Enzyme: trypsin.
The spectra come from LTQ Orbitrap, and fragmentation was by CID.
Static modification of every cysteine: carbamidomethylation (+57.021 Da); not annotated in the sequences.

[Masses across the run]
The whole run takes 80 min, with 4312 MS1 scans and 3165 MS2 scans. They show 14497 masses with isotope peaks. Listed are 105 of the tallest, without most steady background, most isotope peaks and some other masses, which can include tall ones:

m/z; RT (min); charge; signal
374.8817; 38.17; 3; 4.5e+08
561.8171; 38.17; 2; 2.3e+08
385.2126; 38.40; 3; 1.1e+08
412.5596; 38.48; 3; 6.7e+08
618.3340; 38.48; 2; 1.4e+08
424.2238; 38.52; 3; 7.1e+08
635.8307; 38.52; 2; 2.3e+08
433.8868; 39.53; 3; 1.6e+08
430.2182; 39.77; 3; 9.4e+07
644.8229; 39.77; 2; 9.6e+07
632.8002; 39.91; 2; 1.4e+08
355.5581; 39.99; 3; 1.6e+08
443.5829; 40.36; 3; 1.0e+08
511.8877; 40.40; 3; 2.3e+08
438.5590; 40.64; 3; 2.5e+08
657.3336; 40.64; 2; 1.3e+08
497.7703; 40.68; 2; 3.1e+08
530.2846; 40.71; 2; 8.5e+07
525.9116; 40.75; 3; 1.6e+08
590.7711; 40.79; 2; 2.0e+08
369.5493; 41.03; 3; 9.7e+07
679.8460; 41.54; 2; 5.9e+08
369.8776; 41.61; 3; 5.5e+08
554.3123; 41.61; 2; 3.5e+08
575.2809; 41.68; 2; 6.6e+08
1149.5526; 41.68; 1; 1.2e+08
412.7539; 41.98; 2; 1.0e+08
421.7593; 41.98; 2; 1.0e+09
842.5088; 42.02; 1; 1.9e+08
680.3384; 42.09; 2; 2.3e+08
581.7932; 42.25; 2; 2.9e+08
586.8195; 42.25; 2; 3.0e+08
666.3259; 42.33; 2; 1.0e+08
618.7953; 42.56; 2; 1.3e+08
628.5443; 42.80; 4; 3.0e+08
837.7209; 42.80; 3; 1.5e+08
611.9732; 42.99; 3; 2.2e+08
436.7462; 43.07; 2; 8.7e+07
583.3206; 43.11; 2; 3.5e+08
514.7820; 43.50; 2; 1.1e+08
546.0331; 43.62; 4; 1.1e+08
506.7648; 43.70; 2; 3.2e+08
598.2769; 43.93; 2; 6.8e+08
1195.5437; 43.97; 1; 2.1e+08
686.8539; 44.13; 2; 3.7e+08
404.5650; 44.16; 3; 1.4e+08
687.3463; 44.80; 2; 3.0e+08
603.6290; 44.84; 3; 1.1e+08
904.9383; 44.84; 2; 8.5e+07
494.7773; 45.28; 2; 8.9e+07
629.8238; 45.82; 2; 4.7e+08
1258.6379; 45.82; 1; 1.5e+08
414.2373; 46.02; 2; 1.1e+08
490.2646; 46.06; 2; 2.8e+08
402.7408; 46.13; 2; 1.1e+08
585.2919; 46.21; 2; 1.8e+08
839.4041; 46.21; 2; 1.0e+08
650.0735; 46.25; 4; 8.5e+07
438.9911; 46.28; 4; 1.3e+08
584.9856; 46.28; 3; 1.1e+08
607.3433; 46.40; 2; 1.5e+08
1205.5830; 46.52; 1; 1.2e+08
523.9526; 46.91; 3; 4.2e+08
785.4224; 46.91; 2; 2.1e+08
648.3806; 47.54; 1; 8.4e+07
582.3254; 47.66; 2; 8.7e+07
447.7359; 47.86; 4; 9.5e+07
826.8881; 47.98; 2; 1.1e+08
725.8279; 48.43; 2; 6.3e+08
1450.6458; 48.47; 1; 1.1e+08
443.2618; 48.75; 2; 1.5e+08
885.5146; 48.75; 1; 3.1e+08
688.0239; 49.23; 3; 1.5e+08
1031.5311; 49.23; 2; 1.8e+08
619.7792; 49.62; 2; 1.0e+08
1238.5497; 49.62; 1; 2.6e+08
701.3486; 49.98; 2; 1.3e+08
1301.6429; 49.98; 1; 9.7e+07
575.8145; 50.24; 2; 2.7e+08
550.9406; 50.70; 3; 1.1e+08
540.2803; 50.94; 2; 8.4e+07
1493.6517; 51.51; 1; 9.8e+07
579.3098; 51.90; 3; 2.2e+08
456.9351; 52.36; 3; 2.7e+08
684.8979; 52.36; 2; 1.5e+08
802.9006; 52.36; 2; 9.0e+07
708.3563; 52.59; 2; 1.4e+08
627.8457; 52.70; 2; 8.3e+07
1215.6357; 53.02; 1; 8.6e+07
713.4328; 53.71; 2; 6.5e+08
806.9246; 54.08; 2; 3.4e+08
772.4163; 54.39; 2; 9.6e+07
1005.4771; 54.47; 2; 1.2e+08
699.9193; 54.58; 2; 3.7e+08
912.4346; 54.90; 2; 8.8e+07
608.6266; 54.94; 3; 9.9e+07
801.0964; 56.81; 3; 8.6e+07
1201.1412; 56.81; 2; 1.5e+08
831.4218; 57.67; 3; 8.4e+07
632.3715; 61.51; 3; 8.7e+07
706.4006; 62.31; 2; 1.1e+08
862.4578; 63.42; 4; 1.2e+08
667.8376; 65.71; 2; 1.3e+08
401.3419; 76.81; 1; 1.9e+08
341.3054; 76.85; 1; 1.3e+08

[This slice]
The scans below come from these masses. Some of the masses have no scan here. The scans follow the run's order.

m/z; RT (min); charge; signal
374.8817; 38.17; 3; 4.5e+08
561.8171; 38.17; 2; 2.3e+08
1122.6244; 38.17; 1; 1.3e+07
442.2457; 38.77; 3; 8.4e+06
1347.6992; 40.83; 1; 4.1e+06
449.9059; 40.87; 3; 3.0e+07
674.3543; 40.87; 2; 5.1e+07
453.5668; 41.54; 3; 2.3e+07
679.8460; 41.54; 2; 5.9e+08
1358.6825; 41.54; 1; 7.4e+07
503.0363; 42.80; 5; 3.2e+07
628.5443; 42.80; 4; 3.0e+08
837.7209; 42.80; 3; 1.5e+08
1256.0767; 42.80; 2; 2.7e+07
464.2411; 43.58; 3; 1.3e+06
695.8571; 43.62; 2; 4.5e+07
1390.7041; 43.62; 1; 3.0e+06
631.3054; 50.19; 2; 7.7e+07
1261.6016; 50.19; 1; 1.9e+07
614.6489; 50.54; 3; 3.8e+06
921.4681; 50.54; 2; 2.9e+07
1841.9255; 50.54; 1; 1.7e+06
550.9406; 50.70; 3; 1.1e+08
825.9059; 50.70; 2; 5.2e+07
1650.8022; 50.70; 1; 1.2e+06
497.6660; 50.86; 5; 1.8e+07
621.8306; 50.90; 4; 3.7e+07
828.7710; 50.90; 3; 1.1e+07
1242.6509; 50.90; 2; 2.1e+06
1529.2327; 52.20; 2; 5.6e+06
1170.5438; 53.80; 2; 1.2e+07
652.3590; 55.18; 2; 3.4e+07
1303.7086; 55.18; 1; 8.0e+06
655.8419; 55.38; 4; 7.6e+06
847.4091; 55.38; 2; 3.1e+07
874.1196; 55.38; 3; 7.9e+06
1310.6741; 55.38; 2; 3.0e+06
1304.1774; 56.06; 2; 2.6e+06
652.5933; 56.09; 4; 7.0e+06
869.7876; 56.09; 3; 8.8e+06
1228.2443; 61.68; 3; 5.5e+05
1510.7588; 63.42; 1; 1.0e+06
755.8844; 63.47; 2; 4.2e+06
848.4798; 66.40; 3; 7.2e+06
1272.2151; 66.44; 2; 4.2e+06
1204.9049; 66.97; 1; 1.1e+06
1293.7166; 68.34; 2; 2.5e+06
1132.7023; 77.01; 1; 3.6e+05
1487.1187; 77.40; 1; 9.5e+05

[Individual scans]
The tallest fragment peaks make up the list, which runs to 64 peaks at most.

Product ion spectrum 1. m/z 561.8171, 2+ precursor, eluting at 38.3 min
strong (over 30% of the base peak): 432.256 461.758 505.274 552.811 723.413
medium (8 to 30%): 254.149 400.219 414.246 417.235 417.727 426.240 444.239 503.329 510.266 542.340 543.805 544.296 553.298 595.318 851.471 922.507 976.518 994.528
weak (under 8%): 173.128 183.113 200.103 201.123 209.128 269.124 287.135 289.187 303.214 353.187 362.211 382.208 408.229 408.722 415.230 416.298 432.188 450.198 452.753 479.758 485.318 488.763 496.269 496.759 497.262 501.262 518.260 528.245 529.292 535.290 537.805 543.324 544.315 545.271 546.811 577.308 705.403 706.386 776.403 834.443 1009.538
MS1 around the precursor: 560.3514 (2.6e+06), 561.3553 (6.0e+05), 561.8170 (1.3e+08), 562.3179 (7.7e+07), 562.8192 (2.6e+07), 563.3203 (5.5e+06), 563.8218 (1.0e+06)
Interpreted peaks:
y2 +RK 303.214
y3 +L 416.298
y4 +S 503.329
y6 +YG 723.413
y6^2+ 362.211
y7 +Q 851.471
y7^2+ 426.240
y8 +A 922.507
y8^2+ 461.758
y9 +S 1009.538
y9^2+ 505.274
b2 +LS 201.123
b4 +AQ 400.219
b9 976.518
b9^2+ 488.763
y4-18 485.318
y5-18 542.340
y5-17 543.324
y6-18 705.403
y6-17 706.386
y7-17 834.443
y7-18^2+ 417.235
y7-17^2+ 417.727
y8-18^2+ 452.753
y9-18^2+ 496.269
y9-17^2+ 496.759
b2-18 183.113
b3-18 254.149
b4-18 382.208
b5-18 545.271
b9-18^2+ 479.758
a2 173.128
prec-18^2+ 552.811
prec-17^2+ 553.298
internal AQ 200.103
internal SAQ-18 269.124
internal SAQ 287.135
internal GSLR 414.246
internal SAQY 450.198
y9-17^2+ isotope 497.262
Sequence: LSAQYGSLRK
Match probability: 0.99

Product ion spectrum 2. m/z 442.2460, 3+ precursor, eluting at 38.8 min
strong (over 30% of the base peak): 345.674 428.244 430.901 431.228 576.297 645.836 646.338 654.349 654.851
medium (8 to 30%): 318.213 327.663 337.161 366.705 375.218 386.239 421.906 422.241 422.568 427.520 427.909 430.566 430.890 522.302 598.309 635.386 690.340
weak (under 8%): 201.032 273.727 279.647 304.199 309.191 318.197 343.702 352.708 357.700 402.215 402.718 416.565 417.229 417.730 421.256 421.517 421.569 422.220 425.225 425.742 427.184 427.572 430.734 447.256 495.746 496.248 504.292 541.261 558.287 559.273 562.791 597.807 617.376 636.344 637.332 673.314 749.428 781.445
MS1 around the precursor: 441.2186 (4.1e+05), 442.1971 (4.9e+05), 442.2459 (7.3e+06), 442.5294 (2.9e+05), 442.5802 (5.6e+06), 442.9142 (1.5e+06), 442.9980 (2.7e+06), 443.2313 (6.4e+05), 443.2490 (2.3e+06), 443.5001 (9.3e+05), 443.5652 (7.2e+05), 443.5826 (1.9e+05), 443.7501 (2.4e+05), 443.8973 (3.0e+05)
Interpreted peaks:
y2 +K[Carbamyl]K 318.213
y3 +E 447.256
y4 +E 576.297
y5 +N 690.340
y5^2+ 345.674
y6^2+ +L 402.215
b4 421.256
b5 +T 522.302
b6 +L 635.386
b6^2+ 318.197
b7 +N 749.428
b7^2+ 375.218
y4-18 558.287
y4-17 559.273
y4-18^2+ 279.647
y5-17 673.314
y5-17^2+ 337.161
y10-17^2+ 597.807
b5-18 504.292
b6-18 617.376
b6-18^2+ 309.191
b7-17^2+ 366.705
b8-18^2+ 430.734
b8-17^2+ 431.228
b9-17^2+ 495.746
Sequence: IAHVTLNEEK[Carbamyl]K
Match probability: 0.55
Alternative assignments: IAHVTLNEEKK[Carbamyl] [0.30]
The peaks do not settle the modification site.

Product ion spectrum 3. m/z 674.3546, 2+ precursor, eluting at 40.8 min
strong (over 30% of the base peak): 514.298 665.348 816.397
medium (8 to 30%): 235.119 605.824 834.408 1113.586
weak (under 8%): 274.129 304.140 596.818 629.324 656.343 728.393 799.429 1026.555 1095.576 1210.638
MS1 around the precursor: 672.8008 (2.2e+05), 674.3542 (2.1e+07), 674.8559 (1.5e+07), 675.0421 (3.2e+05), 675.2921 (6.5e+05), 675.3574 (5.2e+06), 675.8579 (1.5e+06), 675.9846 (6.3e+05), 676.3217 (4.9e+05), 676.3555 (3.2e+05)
Interpreted peaks:
y4 514.298
y5 +D 629.324
y6 +V 728.393
y7 +A 799.429
y9 +NI 1026.555
y10 +S 1113.586
y11 +P 1210.638
y11^2+ 605.824
b2 +HP 235.119
b8 834.408
y10-18 1095.576
y11-18^2+ 596.818
b3-18 304.140
b8-18 816.397
prec-18^2+ 665.348
Sequence: HPSNIAVDPIER
Match probability: 0.99

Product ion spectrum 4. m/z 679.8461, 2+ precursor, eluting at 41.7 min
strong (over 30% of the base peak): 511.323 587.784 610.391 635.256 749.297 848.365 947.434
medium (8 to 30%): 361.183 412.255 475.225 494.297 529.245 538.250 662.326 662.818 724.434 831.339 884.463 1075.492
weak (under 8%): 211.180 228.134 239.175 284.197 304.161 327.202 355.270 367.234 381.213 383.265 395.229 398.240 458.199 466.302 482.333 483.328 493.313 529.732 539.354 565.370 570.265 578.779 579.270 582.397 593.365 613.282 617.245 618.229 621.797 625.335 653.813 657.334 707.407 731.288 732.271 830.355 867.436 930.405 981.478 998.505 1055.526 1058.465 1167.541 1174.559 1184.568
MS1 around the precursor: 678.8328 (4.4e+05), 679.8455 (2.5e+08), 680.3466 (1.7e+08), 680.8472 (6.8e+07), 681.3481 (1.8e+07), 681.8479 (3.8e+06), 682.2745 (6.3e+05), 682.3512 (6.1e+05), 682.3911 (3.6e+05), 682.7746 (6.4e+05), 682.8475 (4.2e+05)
Interpreted peaks:
y2 +ER 304.161
y3 +G 361.183
y4 +N 475.225
y5 +C 635.256
y6 +N 749.297
y7 +V 848.365
y8 +V 947.434
y9 +Q 1075.492
y9^2+ 538.250
y10 +V 1174.559
y10^2+ 587.784
b3 +ALV 284.197
b4 +Q 412.255
b5 +V 511.323
b6 +V 610.391
b7 +N 724.434
b8 +C 884.463
b9 +N 998.505
b10 +G 1055.526
b11 +E 1184.568
y4-17 458.199
y5-18 617.245
y5-17 618.229
y6-18 731.288
y6-17 732.271
y7-18 830.355
y7-17 831.339
y8-17 930.405
y9-17 1058.465
y9-18^2+ 529.245
y9-17^2+ 529.732
y10-18^2+ 578.779
y10-17^2+ 579.270
b4-17 395.229
b5-18 493.313
b5-17 494.297
b6-17 593.365
b7-17 707.407
b8-17 867.436
b9-17 981.478
b11-17 1167.541
a5 483.328
a6 582.397
internal VQ 228.134
internal VQV 327.202
Sequence: ALVQVVNCNGER
Match probability: 0.99

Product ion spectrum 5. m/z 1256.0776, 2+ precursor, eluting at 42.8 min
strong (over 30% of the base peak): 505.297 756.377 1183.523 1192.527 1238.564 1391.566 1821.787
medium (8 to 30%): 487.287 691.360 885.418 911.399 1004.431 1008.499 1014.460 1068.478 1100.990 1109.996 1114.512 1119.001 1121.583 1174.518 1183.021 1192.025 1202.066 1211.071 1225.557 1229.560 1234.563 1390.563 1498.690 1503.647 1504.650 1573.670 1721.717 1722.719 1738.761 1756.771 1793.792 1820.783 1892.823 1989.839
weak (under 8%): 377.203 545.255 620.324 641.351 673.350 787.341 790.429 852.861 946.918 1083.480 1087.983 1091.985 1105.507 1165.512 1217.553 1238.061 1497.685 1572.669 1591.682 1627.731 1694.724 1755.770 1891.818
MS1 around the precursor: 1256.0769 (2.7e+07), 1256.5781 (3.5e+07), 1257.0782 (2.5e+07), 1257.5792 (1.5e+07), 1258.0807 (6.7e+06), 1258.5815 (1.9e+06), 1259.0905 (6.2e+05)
Interpreted peaks:
y3 +TEK 377.203
y4 +K 505.297
y5 +D 620.324
y6 +A 691.360
y7 +V 790.429
y9 +SM 1008.499
y10 +L 1121.583
y13 +CSE 1497.685
y15 +EE 1755.770
b5 641.351
b6 +D 756.377
b7 +E 885.418
b8 +E 1014.460
b11 +CSE 1390.563
b12 +L 1503.647
b14 +SM 1721.717
b15 +V 1820.783
b16 +A 1891.818
b20^2+ 1183.021
y4-18 487.287
y6-18 673.350
y19-17^2+ 1105.507
b13-18 1572.669
b17-17 1989.839
b19-17^2+ 1109.996
b11 isotope 1391.566
y13 isotope 1498.690
b12 isotope 1504.650
b13-18 isotope 1573.670
Sequence: FHTVRDEECSELSMVADKTEK
Match probability: 0.98

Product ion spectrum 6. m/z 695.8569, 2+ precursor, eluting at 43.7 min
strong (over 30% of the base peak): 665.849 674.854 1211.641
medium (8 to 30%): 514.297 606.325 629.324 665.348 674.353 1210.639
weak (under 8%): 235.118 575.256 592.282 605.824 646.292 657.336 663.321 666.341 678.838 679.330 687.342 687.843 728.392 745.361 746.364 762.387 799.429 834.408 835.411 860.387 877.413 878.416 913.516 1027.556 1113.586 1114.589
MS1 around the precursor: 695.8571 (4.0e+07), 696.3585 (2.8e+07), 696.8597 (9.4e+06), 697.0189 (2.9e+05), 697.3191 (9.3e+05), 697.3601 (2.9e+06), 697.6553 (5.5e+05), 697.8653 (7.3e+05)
Relative to scan 3, the neutral mass is about 43.00 Da heavier. Recurring here: that scan's y4, y5, y6, y7, y10, y11 and y11^2+. Shifted by that mass: scan 3's b8 to 877.413.
Interpreted peaks:
y4 514.297
y5 +D 629.324
y6 +V 728.392
y7 +A 799.429
y10 +SNI 1113.586
y11 +P 1210.639
y11^2+ 605.824
b5 592.282
b6 +A 663.321
b7 +V 762.387
b8 +D 877.413
b5-17 575.256
b6-17 646.292
b7-17 745.361
b8-17 860.387
prec-17^2+ 687.342
b8 isotope 878.416
Sequence: [Carbamyl]-HPSNIAVDPIER
Match probability: 0.85
Alternative assignments: anything else [0.15]

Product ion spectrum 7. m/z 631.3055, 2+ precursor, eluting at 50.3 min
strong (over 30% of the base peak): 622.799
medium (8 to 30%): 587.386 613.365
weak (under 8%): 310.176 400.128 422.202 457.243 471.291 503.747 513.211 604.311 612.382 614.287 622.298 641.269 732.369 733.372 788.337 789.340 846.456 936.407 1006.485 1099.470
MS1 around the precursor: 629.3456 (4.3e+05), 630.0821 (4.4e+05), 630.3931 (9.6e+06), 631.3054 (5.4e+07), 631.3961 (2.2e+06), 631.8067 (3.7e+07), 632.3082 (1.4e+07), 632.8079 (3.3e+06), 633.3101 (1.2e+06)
Interpreted peaks:
y2 +YK 310.176
y3 +F 457.243
y4 +F 604.311
y5 +Q 732.369
b3-17 400.128
b4-17 513.211
b5-17 641.269
b6-17 788.337
prec-18^2+ 622.298
prec-17^2+ 622.799
Sequence: QQCLQFFYK
Match probability: 0.99

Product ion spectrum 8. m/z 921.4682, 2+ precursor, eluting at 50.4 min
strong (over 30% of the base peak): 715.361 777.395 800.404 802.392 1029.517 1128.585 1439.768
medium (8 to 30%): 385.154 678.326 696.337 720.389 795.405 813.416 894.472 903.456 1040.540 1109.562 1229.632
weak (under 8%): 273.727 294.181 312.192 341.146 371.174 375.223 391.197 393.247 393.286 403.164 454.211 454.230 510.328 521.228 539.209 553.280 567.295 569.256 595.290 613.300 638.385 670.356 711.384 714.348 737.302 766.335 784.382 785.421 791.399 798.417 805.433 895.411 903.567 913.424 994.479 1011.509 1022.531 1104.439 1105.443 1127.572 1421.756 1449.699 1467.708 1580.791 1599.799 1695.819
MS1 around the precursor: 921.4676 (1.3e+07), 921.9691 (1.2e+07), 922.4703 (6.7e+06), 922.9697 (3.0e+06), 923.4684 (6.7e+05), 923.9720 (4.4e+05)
Interpreted peaks:
y3 +LDK 375.223
y6 +PNE 715.361
y7 +S 802.392
y9 +VQ 1029.517
y10 +V 1128.585
y11 +T 1229.632
y13 +PL 1439.768
y13^2+ 720.389
y14 +C 1599.799
y14^2+ 800.404
b3 +EIC 403.164
b5 +PL 613.300
b6 +T 714.348
b7 +V 813.416
b9 +VQ 1040.540
b10 +S 1127.572
b13 +PNE 1467.708
b14 +L 1580.791
b15 +D 1695.819
y7-18 784.382
y8-17 913.424
y9-18 1011.509
y13-18 1421.756
y13-18^2+ 711.384
y14-18^2+ 791.399
b3-18 385.154
b5-18 595.290
b6-18 696.337
b7-18 795.405
b8-18 894.472
b9-18 1022.531
b10-18 1109.562
b13-18 1449.699
a7 785.421
internal PLT-18 294.181
internal PLT 312.192
internal PNE 341.146
internal ICP 371.174
internal PNEL 454.230
internal PLTVV 510.328
internal PNELD 569.256
internal PLTVVQ 638.385
Sequence: EICPLTVVQSPNELDK
Match probability: 0.99

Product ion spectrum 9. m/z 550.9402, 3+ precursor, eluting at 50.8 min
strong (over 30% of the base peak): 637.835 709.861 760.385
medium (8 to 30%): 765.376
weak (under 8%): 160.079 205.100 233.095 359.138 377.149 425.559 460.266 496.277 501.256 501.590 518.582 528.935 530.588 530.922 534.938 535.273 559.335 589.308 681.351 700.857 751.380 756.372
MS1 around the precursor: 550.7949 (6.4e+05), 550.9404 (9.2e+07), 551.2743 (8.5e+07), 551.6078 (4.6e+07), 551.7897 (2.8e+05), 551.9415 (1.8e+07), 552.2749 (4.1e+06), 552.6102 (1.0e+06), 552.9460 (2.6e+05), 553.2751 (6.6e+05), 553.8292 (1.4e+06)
Interpreted peaks:
y3 +WVR 460.266
y4 +V 559.335
y7^2+ +RFE 496.277
y9^2+ +AD 589.308
y10^2+ +P 637.835
y11^2+ +S 681.351
y12^2+ +G 709.861
y13^2+ +T 760.385
b2 +MT 233.095
b4 +GS 377.149
y12-18^2+ 700.857
y13-18^2+ 751.380
b4-18 359.138
a2 205.100
Sequence: MTGSPADRFEVWVR
Match probability: 0.99

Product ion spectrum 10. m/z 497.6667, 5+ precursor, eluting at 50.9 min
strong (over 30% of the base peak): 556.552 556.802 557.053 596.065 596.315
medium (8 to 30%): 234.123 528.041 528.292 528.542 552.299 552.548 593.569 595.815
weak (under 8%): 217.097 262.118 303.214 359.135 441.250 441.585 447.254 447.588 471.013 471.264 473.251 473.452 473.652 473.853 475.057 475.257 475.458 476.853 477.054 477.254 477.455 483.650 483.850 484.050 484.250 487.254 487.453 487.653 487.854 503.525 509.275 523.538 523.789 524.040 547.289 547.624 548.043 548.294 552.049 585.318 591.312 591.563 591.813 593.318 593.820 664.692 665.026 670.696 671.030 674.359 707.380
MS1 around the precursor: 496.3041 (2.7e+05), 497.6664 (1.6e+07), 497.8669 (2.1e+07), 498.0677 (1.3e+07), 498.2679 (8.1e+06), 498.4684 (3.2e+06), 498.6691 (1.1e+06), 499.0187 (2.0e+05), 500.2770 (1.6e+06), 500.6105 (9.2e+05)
Interpreted peaks:
y2 +KR 303.214
y11^3+ 447.254
y13^3+ +GE 509.275
y14^3+ +N 547.289
y17^3+ +EKI 670.696
b2 +NF 262.118
b3-17 359.135
a2 234.123
y11^3+ isotope 447.588
y14^3+ isotope 547.624
y17^3+ isotope 671.030
Sequence: NFNVEKINGEWHTIILASDKR
Match probability: 0.90

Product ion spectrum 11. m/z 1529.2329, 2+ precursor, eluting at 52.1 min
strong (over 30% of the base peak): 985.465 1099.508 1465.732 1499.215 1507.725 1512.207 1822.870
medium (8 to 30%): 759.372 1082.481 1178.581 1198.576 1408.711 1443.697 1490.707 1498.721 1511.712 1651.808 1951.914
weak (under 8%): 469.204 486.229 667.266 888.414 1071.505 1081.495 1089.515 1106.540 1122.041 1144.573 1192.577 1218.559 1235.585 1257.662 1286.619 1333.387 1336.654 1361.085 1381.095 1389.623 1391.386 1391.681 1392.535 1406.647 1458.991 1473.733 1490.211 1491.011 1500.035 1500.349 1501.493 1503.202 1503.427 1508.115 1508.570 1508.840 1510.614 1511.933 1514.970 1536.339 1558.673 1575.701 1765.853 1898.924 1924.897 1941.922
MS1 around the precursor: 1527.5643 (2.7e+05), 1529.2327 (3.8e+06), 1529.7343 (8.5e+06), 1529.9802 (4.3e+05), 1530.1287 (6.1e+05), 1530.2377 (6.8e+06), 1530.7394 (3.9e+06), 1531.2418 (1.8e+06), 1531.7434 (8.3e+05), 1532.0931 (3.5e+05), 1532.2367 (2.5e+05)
Interpreted peaks:
y7 759.372
y8 +E 888.414
y9 +P 985.465
y10 +N 1099.508
y11 +V 1198.576
y13 +PL 1408.711
y14 +G 1465.732
y15 +W 1651.808
y16 +N 1765.853
y17 +G 1822.870
y18 +E 1951.914
y20^2+ +KY 1122.041
y21^2+ +L 1178.581
y23^2+ +SE 1286.619
y26^2+ +SQV 1443.697
b4 486.229
b9 1106.540
b10 +E 1235.585
b12 +GN 1406.647
y10-18 1081.495
y10-17 1082.481
y13-17 1391.681
b4-17 469.204
b9-17 1089.515
b10-17 1218.559
b12-17 1389.623
b13-17 1575.701
b17-17 1941.922
Sequence: [Carbamyl]-QSQVSELKYEGNWGPLVNPESQQGSPR
Match probability: 0.55
Alternative assignments: anything else [0.45]

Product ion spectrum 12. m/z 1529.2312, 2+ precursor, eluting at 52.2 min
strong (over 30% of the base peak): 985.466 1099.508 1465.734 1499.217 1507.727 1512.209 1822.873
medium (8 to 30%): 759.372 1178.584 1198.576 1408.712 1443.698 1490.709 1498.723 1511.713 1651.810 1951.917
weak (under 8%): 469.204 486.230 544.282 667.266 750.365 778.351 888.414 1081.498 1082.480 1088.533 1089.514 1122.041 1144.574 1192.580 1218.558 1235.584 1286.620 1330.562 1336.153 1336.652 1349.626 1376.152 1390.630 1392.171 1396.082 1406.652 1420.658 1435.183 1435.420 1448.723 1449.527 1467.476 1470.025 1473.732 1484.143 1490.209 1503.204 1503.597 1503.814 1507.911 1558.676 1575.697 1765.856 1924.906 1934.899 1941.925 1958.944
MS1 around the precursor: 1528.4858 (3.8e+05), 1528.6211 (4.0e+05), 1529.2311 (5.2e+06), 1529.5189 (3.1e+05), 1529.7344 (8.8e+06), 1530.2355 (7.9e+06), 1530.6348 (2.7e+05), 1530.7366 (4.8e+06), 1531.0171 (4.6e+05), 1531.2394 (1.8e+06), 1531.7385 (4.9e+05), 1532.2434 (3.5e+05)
Interpreted peaks:
y5 544.282
y7 +SQ 759.372
y8 +E 888.414
y9 +P 985.466
y10 +N 1099.508
y11 +V 1198.576
y13 +PL 1408.712
y14 +G 1465.734
y15 +W 1651.810
y16 +N 1765.856
y17 +G 1822.873
y18 +E 1951.917
y20^2+ +KY 1122.041
y21^2+ +L 1178.584
y23^2+ +SE 1286.620
y24^2+ +V 1336.153
y26^2+ +SQ 1443.698
b4 486.230
b10 1235.584
b12 +GN 1406.652
b17 1958.944
y10-18 1081.498
y10-17 1082.480
y18-17 1934.899
y26-17^2+ 1435.183
b4-17 469.204
b9-18 1088.533
b9-17 1089.514
b10-17 1218.558
b13-17 1575.697
b17-17 1941.925
y24^2+ isotope 1336.652
Sequence: [Carbamyl]-QSQVSELKYEGNWGPLVNPESQQGSPR
Match probability: 0.70
Alternative assignments: anything else [0.30]

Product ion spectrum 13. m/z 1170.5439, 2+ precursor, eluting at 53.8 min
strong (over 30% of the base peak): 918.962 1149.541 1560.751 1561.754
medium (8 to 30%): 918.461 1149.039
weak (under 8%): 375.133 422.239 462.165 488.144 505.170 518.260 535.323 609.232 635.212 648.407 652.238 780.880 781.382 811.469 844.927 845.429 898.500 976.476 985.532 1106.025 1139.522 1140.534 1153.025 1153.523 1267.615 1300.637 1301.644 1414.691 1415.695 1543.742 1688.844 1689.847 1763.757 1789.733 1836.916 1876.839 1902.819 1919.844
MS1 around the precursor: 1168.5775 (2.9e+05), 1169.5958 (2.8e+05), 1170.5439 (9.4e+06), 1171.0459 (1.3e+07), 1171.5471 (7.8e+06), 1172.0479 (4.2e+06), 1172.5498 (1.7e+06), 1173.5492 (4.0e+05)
Interpreted peaks:
y3 +FQK 422.239
y4 +I 535.323
y5 +I 648.407
y6 +Y 811.469
y7 +S 898.500
y8 +S 985.532
y11 +EGE 1300.637
y13 +PY 1560.751
y13^2+ 780.880
y14 +K 1688.844
y14^2+ 844.927
y15^2+ +F 918.461
b4 505.170
b5 +F 652.238
internal CVD 375.133
internal KPYE 518.260
y13^2+ isotope 781.382
y15^2+ isotope 918.962
y11 isotope 1301.644
y13 isotope 1561.754
y14 isotope 1689.847
Sequence: [Carbamyl]-SCVDFKPYEGESSYIIFQK
Match probability: 0.75
Alternative assignments: anything else [0.25]

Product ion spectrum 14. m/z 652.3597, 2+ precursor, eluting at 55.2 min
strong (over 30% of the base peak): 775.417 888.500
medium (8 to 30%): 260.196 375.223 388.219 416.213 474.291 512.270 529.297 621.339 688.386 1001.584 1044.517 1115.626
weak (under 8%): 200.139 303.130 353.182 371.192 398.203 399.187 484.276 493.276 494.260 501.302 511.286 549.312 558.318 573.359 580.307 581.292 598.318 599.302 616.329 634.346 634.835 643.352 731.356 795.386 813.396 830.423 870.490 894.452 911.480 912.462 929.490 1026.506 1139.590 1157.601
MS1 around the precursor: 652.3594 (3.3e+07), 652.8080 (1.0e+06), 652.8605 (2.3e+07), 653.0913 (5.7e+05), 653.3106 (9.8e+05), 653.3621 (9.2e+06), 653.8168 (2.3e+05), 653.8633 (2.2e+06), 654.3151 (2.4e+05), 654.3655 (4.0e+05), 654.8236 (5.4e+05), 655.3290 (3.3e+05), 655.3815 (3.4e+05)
Interpreted peaks:
y2 +LK 260.196
y3 +D 375.223
y4 +V 474.291
y5 +V 573.359
y6 +D 688.386
y7 +S 775.417
y8 +L 888.500
y9 +I 1001.584
y10 +N 1115.626
y10^2+ 558.318
b3 +TSN 303.130
b4 +I 416.213
b5 +L 529.297
b6 +S 616.329
b7 +D 731.356
b8 +V 830.423
b9 +V 929.490
b10 +D 1044.517
b11 +L 1157.601
y8-18 870.490
y10-18^2+ 549.312
b4-18 398.203
b4-17 399.187
b5-18 511.286
b5-17 512.270
b6-18 598.318
b6-17 599.302
b8-17 813.396
b9-18 911.480
b9-17 912.462
b10-18 1026.506
b11-18 1139.590
a4 388.219
a5 501.302
prec-18^2+ 643.352
Sequence: TSNILSDVVDLK
Match probability: 0.99

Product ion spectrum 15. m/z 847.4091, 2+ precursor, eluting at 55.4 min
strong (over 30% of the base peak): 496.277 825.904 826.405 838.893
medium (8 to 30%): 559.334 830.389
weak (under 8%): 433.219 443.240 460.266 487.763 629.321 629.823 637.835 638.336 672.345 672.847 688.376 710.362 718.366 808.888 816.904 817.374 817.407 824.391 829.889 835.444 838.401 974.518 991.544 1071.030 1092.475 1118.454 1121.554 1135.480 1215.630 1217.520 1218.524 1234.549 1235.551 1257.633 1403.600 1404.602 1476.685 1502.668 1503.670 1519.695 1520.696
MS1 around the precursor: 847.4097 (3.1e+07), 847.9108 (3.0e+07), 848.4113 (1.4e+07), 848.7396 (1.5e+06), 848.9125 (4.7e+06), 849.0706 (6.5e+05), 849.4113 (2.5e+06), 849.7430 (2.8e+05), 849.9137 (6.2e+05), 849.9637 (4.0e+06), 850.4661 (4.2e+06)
Relative to scan 9, the neutral mass is about 43.00 Da heavier. Shared peaks include that scan's y3, y4, y7^2+ and y10^2+.
Interpreted peaks:
y3 +WVR 460.266
y4 +V 559.334
y5 +E 688.376
y6 +F 835.444
y7 +R 991.544
y7^2+ 496.277
y10^2+ +PAD 637.835
b10 1135.480
b11 +V 1234.549
b13 +WV 1519.695
y3-17 443.240
y7-17 974.518
y7-17^2+ 487.763
y10-17 1257.633
y10-17^2+ 629.321
y11-18^2+ 672.345
b10-17 1118.454
b11-17 1217.520
b12-17 1403.600
b13-17 1502.668
prec-18^2+ 838.401
prec-17^2+ 838.893
internal RFE 433.219
y10-17^2+ isotope 629.823
y10^2+ isotope 638.336
y11-18^2+ isotope 672.847
b11-17 isotope 1218.524
b11 isotope 1235.551
b13-17 isotope 1503.670
b13 isotope 1520.696
Sequence: [Carbamyl]-MTGSPADRFEVWVR
Match probability: 0.85
Alternative assignments: anything else [0.15]

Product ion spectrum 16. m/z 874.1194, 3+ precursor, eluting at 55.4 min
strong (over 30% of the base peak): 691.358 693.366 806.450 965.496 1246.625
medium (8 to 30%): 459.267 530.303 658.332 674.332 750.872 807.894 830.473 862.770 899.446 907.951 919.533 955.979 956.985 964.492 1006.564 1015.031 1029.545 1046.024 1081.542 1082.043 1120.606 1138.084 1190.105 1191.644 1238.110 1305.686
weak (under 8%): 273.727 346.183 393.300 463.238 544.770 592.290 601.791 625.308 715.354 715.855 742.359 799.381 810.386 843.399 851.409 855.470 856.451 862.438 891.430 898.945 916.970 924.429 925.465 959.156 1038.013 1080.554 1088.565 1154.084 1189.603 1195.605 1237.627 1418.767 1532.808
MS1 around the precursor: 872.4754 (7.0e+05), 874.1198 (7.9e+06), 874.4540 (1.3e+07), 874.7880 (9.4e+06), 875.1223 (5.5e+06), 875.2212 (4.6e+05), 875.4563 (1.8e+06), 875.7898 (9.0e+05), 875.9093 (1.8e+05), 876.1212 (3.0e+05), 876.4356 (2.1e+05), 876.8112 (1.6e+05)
Interpreted peaks:
y3 +NGR 346.183
y4 +L 459.267
y5 +A 530.303
y6 +Y 693.366
y7 +I 806.450
y8 +I 919.533
y9 +S 1006.564
y10 +N 1120.606
y11 +A 1191.644
y12 +N 1305.686
y13 +L 1418.767
y14 +N 1532.808
y16^2+ +HY 916.970
y17^2+ +P 965.496
y18^2+ +V 1015.031
y19^2+ +F 1088.565
y20^2+ +M 1154.084
y21^2+ +A 1189.603
y22^2+ +N 1246.625
b5 592.290
b6 +V 691.358
b8 +PH 925.465
b8^2+ 463.238
b9^2+ +Y 544.770
b10^2+ +N 601.791
b11^2+ +L 658.332
b12^2+ +N 715.354
b13^2+ +A 750.872
b14^2+ +N 807.894
b15^2+ +S 851.409
b16^2+ +I 907.951
b17^2+ +I 964.492
b18^2+ +Y 1046.024
b19^2+ +A 1081.542
b20^2+ +L 1138.084
y17-17^2+ 956.985
y22-18^2+ 1237.627
y22-17^2+ 1238.110
b6-17 674.332
b13-17^2+ 742.359
b14-17^2+ 799.381
b16-18^2+ 898.945
b16-17^2+ 899.446
b17-17^2+ 955.979
internal PHYNL 625.308
b12^2+ isotope 715.855
b19^2+ isotope 1082.043
y21^2+ isotope 1190.105
Sequence: KNAMFVPHYNLNANSIIYALNGR
Match probability: 0.99

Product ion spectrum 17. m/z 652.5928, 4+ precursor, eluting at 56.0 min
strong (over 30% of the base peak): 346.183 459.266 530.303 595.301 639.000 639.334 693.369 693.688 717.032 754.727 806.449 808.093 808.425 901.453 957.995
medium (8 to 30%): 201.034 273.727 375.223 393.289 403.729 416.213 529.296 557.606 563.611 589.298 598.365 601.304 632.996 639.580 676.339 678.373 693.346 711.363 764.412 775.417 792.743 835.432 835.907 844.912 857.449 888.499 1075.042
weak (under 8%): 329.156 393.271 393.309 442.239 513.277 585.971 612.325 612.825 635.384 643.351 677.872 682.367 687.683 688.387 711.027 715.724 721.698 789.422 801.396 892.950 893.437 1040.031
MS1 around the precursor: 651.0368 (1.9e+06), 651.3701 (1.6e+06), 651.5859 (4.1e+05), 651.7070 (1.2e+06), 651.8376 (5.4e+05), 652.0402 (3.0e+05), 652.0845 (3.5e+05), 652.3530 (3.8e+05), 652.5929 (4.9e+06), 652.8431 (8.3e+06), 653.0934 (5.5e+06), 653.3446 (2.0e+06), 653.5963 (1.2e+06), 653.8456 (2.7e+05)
Interpreted peaks:
y3 +NGR 346.183
y4 +L 459.266
y5 +A 530.303
y6 +Y 693.369
y7 +I 806.449
y7^2+ 403.729
b14^2+ 801.396
b15^2+ +S 844.912
b15^3+ 563.611
b16^2+ +I 901.453
b16^3+ 601.304
b17^2+ +I 957.995
b17^3+ 639.000
b19^2+ +YA 1075.042
b19^3+ 717.032
b20^3+ +L 754.727
b21^3+ +N 792.743
y3-17 329.156
y4-17 442.239
y5-17 513.277
y6-17 676.339
y7-17 789.422
b15-18^2+ 835.907
b17^3+ isotope 639.334
Sequence: KNAMFVPHYTLNANSIIYALNGR
Match probability: 0.90

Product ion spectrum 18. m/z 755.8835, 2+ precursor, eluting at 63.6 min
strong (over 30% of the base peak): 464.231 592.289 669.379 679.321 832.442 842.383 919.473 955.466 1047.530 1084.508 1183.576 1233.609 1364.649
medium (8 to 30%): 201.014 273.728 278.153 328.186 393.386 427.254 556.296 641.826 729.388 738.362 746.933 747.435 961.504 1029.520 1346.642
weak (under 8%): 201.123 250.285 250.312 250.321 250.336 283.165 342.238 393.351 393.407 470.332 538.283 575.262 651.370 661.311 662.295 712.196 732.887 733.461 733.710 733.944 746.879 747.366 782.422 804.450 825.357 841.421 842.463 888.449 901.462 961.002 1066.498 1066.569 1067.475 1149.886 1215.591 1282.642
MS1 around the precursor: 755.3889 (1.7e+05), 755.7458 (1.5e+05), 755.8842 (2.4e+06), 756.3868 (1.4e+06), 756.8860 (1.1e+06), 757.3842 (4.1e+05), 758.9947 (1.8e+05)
Interpreted peaks:
y2 +MK 278.153
y3 +W 464.231
y4 +Q 592.289
y5 +S 679.321
y6 +Y 842.383
y7 +L 955.466
y8 +E 1084.508
y9 +V 1183.576
y10 +V 1282.642
y10^2+ 641.826
b3 +DLV 328.186
b4 +V 427.254
b5 +E 556.296
b6 +L 669.379
b7 +Y 832.442
b8 +S 919.473
b9 +Q 1047.530
b10 +W 1233.609
b11 +M 1364.649
y4-17 575.262
y5-18 661.311
y5-17 662.295
y6-17 825.357
y8-18 1066.498
y8-17 1067.475
b5-18 538.283
b6-18 651.370
b8-18 901.462
b9-18 1029.520
b10-18 1215.591
b11-18 1346.642
a2 201.123
a7 804.450
prec-18^2+ 746.879
prec-17^2+ 747.366
Sequence: DLVVELYSQWMK
Match probability: 0.99

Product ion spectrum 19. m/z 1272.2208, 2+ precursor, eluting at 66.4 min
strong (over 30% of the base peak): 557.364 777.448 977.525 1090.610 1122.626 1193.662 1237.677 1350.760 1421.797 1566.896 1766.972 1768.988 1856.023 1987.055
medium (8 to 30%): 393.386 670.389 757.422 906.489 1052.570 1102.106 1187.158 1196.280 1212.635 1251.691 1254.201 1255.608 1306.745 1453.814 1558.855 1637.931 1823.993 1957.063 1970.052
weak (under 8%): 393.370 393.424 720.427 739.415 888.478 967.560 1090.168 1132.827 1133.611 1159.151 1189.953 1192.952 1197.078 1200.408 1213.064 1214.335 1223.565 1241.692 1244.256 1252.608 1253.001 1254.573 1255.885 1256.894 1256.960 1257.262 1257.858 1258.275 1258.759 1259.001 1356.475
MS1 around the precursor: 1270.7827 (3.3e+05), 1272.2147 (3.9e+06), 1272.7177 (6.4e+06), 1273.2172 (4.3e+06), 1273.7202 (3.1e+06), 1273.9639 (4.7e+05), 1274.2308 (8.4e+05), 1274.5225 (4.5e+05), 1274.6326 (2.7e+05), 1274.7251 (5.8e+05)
Interpreted peaks:
y5 557.364
y6 +Y 720.427
y7 +G 777.448
y8 +E 906.489
y9 +A 977.525
y10 +I 1090.610
y11 +F 1237.677
y12 +L 1350.760
y13 +A 1421.797
y14 +H 1558.855
y16 +PL 1768.988
y17 +S 1856.023
y18 +T 1957.063
y19^2+ +F 1052.570
y20^2+ +V 1102.106
y22^2+ +GL 1187.158
b11 1122.626
b12 +A 1193.662
b13 +L 1306.745
b14 +F 1453.814
b15 +I 1566.896
b16 +A 1637.931
b17 +E 1766.972
b18 +G 1823.993
b19 +Y 1987.055
y8-18 888.478
b7-18 670.389
b8-18 757.422
b10-18 967.560
b22-18^2+ 1133.611
Sequence: GIGLVFTSPLHALFIAEGYPLSIK
Match probability: 0.99

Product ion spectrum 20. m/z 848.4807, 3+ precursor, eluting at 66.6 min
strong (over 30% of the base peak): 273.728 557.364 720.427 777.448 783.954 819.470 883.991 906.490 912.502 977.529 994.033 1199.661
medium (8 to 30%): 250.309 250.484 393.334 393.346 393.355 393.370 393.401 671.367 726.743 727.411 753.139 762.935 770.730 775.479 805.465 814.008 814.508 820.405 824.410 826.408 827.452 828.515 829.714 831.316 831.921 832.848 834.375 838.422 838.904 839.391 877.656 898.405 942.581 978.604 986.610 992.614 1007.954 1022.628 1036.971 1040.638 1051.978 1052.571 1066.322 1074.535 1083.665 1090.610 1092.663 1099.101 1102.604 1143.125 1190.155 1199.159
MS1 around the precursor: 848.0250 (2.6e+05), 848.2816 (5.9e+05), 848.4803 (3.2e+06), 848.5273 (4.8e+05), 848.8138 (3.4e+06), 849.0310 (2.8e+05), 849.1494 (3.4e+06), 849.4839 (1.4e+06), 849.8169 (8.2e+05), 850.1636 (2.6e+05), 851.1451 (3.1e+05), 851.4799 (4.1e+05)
The same neutral mass as scan 19, in a different charge state and at about the same time. Recurring here: scan 19's y5, y6, y7, y8, y9, y10 and y19^2+.
Interpreted peaks:
y5 557.364
y6 +Y 720.427
y7 +G 777.448
y8 +E 906.490
y9 +A 977.529
y10 +I 1090.610
y19^2+ 1052.571
b14^2+ 727.411
b15^2+ +I 783.954
b16^2+ +A 819.470
b17^2+ +E 883.991
b18^2+ +G 912.502
b19^2+ +Y 994.033
b21^2+ +PL 1099.101
b23^2+ +SI 1199.159
b23-18^2+ 1190.155
b23^2+ isotope 1199.661
Sequence: GIGLVFTSPLHALFIAEGYPLSIK
Match probability: 0.90

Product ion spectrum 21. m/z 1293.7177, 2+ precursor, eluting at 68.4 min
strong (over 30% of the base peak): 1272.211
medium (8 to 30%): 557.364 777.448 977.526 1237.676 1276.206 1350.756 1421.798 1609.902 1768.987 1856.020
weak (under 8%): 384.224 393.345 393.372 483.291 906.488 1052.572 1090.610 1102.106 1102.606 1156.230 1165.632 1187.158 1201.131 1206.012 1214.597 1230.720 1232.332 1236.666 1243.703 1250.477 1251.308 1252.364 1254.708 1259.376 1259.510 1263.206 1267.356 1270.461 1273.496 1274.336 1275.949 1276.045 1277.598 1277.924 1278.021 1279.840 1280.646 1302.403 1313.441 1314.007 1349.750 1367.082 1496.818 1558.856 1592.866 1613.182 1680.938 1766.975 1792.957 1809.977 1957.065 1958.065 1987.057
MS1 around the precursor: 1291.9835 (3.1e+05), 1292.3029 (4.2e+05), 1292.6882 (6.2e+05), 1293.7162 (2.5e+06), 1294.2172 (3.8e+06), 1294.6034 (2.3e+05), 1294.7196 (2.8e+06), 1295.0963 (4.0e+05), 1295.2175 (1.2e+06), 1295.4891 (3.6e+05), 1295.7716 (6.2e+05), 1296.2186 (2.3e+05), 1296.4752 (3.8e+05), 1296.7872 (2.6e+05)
Against scan 19, this peptide measures about 42.99 Da heavier. Recurring here: that scan's y13, y14, y16, y17, y18, y19^2+, y20^2+ and y22^2+. Shifted by that mass: scan 19's b11 to 1165.632, b12 to 1236.666, b13 to 1349.750, b14 to 1496.818, b15 to 1609.902.
Interpreted peaks:
y5 557.364
y7 +GY 777.448
y8 +E 906.488
y9 +A 977.526
y10 +I 1090.610
y11 +F 1237.676
y12 +L 1350.756
y13 +A 1421.798
y14 +H 1558.856
y16 +PL 1768.987
y17 +S 1856.020
y18 +T 1957.065
y19^2+ +F 1052.572
y20^2+ +V 1102.106
y22^2+ +GL 1187.158
y23^2+ +I 1243.703
b4 384.224
b5 +V 483.291
b11 1165.632
b12 +A 1236.666
b13 +L 1349.750
b14 +F 1496.818
b15 +I 1609.902
b16 +A 1680.938
b17 +E 1809.977
y20^2+ isotope 1102.606
y18 isotope 1958.065
Sequence: [Carbamyl]-GIGLVFTSPLHALFIAEGYPLSIK
Match probability: 0.80
Alternative assignments: anything else [0.20]

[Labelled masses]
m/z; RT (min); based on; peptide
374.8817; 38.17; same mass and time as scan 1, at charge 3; LSAQYGSLRK
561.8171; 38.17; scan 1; LSAQYGSLRK
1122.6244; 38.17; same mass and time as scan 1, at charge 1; LSAQYGSLRK
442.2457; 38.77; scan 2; IAHVTLNEEK[Carbamyl]K (site uncertain)
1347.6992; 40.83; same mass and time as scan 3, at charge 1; HPSNIAVDPIER
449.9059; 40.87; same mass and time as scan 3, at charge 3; HPSNIAVDPIER
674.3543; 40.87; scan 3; HPSNIAVDPIER
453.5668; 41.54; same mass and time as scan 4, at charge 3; ALVQVVNCNGER
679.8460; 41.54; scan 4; ALVQVVNCNGER
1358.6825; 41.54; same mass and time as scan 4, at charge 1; ALVQVVNCNGER
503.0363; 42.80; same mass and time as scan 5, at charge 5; FHTVRDEECSELSMVADKTEK
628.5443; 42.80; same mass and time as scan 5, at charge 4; FHTVRDEECSELSMVADKTEK
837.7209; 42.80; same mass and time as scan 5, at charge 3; FHTVRDEECSELSMVADKTEK
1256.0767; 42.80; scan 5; FHTVRDEECSELSMVADKTEK
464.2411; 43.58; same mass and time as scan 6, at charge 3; [Carbamyl]-HPSNIAVDPIER
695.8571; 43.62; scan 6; [Carbamyl]-HPSNIAVDPIER
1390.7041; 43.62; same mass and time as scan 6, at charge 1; [Carbamyl]-HPSNIAVDPIER
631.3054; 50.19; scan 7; QQCLQFFYK
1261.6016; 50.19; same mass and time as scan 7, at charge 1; QQCLQFFYK
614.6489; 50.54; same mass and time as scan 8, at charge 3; EICPLTVVQSPNELDK
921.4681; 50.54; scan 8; EICPLTVVQSPNELDK
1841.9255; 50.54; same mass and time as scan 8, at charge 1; EICPLTVVQSPNELDK
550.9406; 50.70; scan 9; MTGSPADRFEVWVR
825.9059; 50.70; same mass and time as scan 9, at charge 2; MTGSPADRFEVWVR
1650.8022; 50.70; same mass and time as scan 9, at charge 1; MTGSPADRFEVWVR
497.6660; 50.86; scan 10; NFNVEKINGEWHTIILASDKR
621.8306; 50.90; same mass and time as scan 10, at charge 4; NFNVEKINGEWHTIILASDKR
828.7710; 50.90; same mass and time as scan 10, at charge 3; NFNVEKINGEWHTIILASDKR
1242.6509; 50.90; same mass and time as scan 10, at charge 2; NFNVEKINGEWHTIILASDKR
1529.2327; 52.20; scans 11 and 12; [Carbamyl]-QSQVSELKYEGNWGPLVNPESQQGSPR (uncertain)
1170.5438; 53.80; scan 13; [Carbamyl]-SCVDFKPYEGESSYIIFQK (uncertain)
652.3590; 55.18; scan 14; TSNILSDVVDLK
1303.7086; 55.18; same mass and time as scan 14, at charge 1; TSNILSDVVDLK
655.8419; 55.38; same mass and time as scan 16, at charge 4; KNAMFVPHYNLNANSIIYALNGR
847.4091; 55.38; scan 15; [Carbamyl]-MTGSPADRFEVWVR
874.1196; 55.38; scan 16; KNAMFVPHYNLNANSIIYALNGR
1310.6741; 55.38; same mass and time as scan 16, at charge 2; KNAMFVPHYNLNANSIIYALNGR
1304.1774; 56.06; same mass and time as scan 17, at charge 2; KNAMFVPHYTLNANSIIYALNGR
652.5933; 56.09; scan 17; KNAMFVPHYTLNANSIIYALNGR
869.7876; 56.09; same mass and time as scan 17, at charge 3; KNAMFVPHYTLNANSIIYALNGR
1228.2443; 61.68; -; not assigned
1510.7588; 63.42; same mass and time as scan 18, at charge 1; DLVVELYSQWMK
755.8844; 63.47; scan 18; DLVVELYSQWMK
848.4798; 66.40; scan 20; GIGLVFTSPLHALFIAEGYPLSIK
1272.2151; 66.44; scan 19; GIGLVFTSPLHALFIAEGYPLSIK
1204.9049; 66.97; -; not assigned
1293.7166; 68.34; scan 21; [Carbamyl]-GIGLVFTSPLHALFIAEGYPLSIK (uncertain)
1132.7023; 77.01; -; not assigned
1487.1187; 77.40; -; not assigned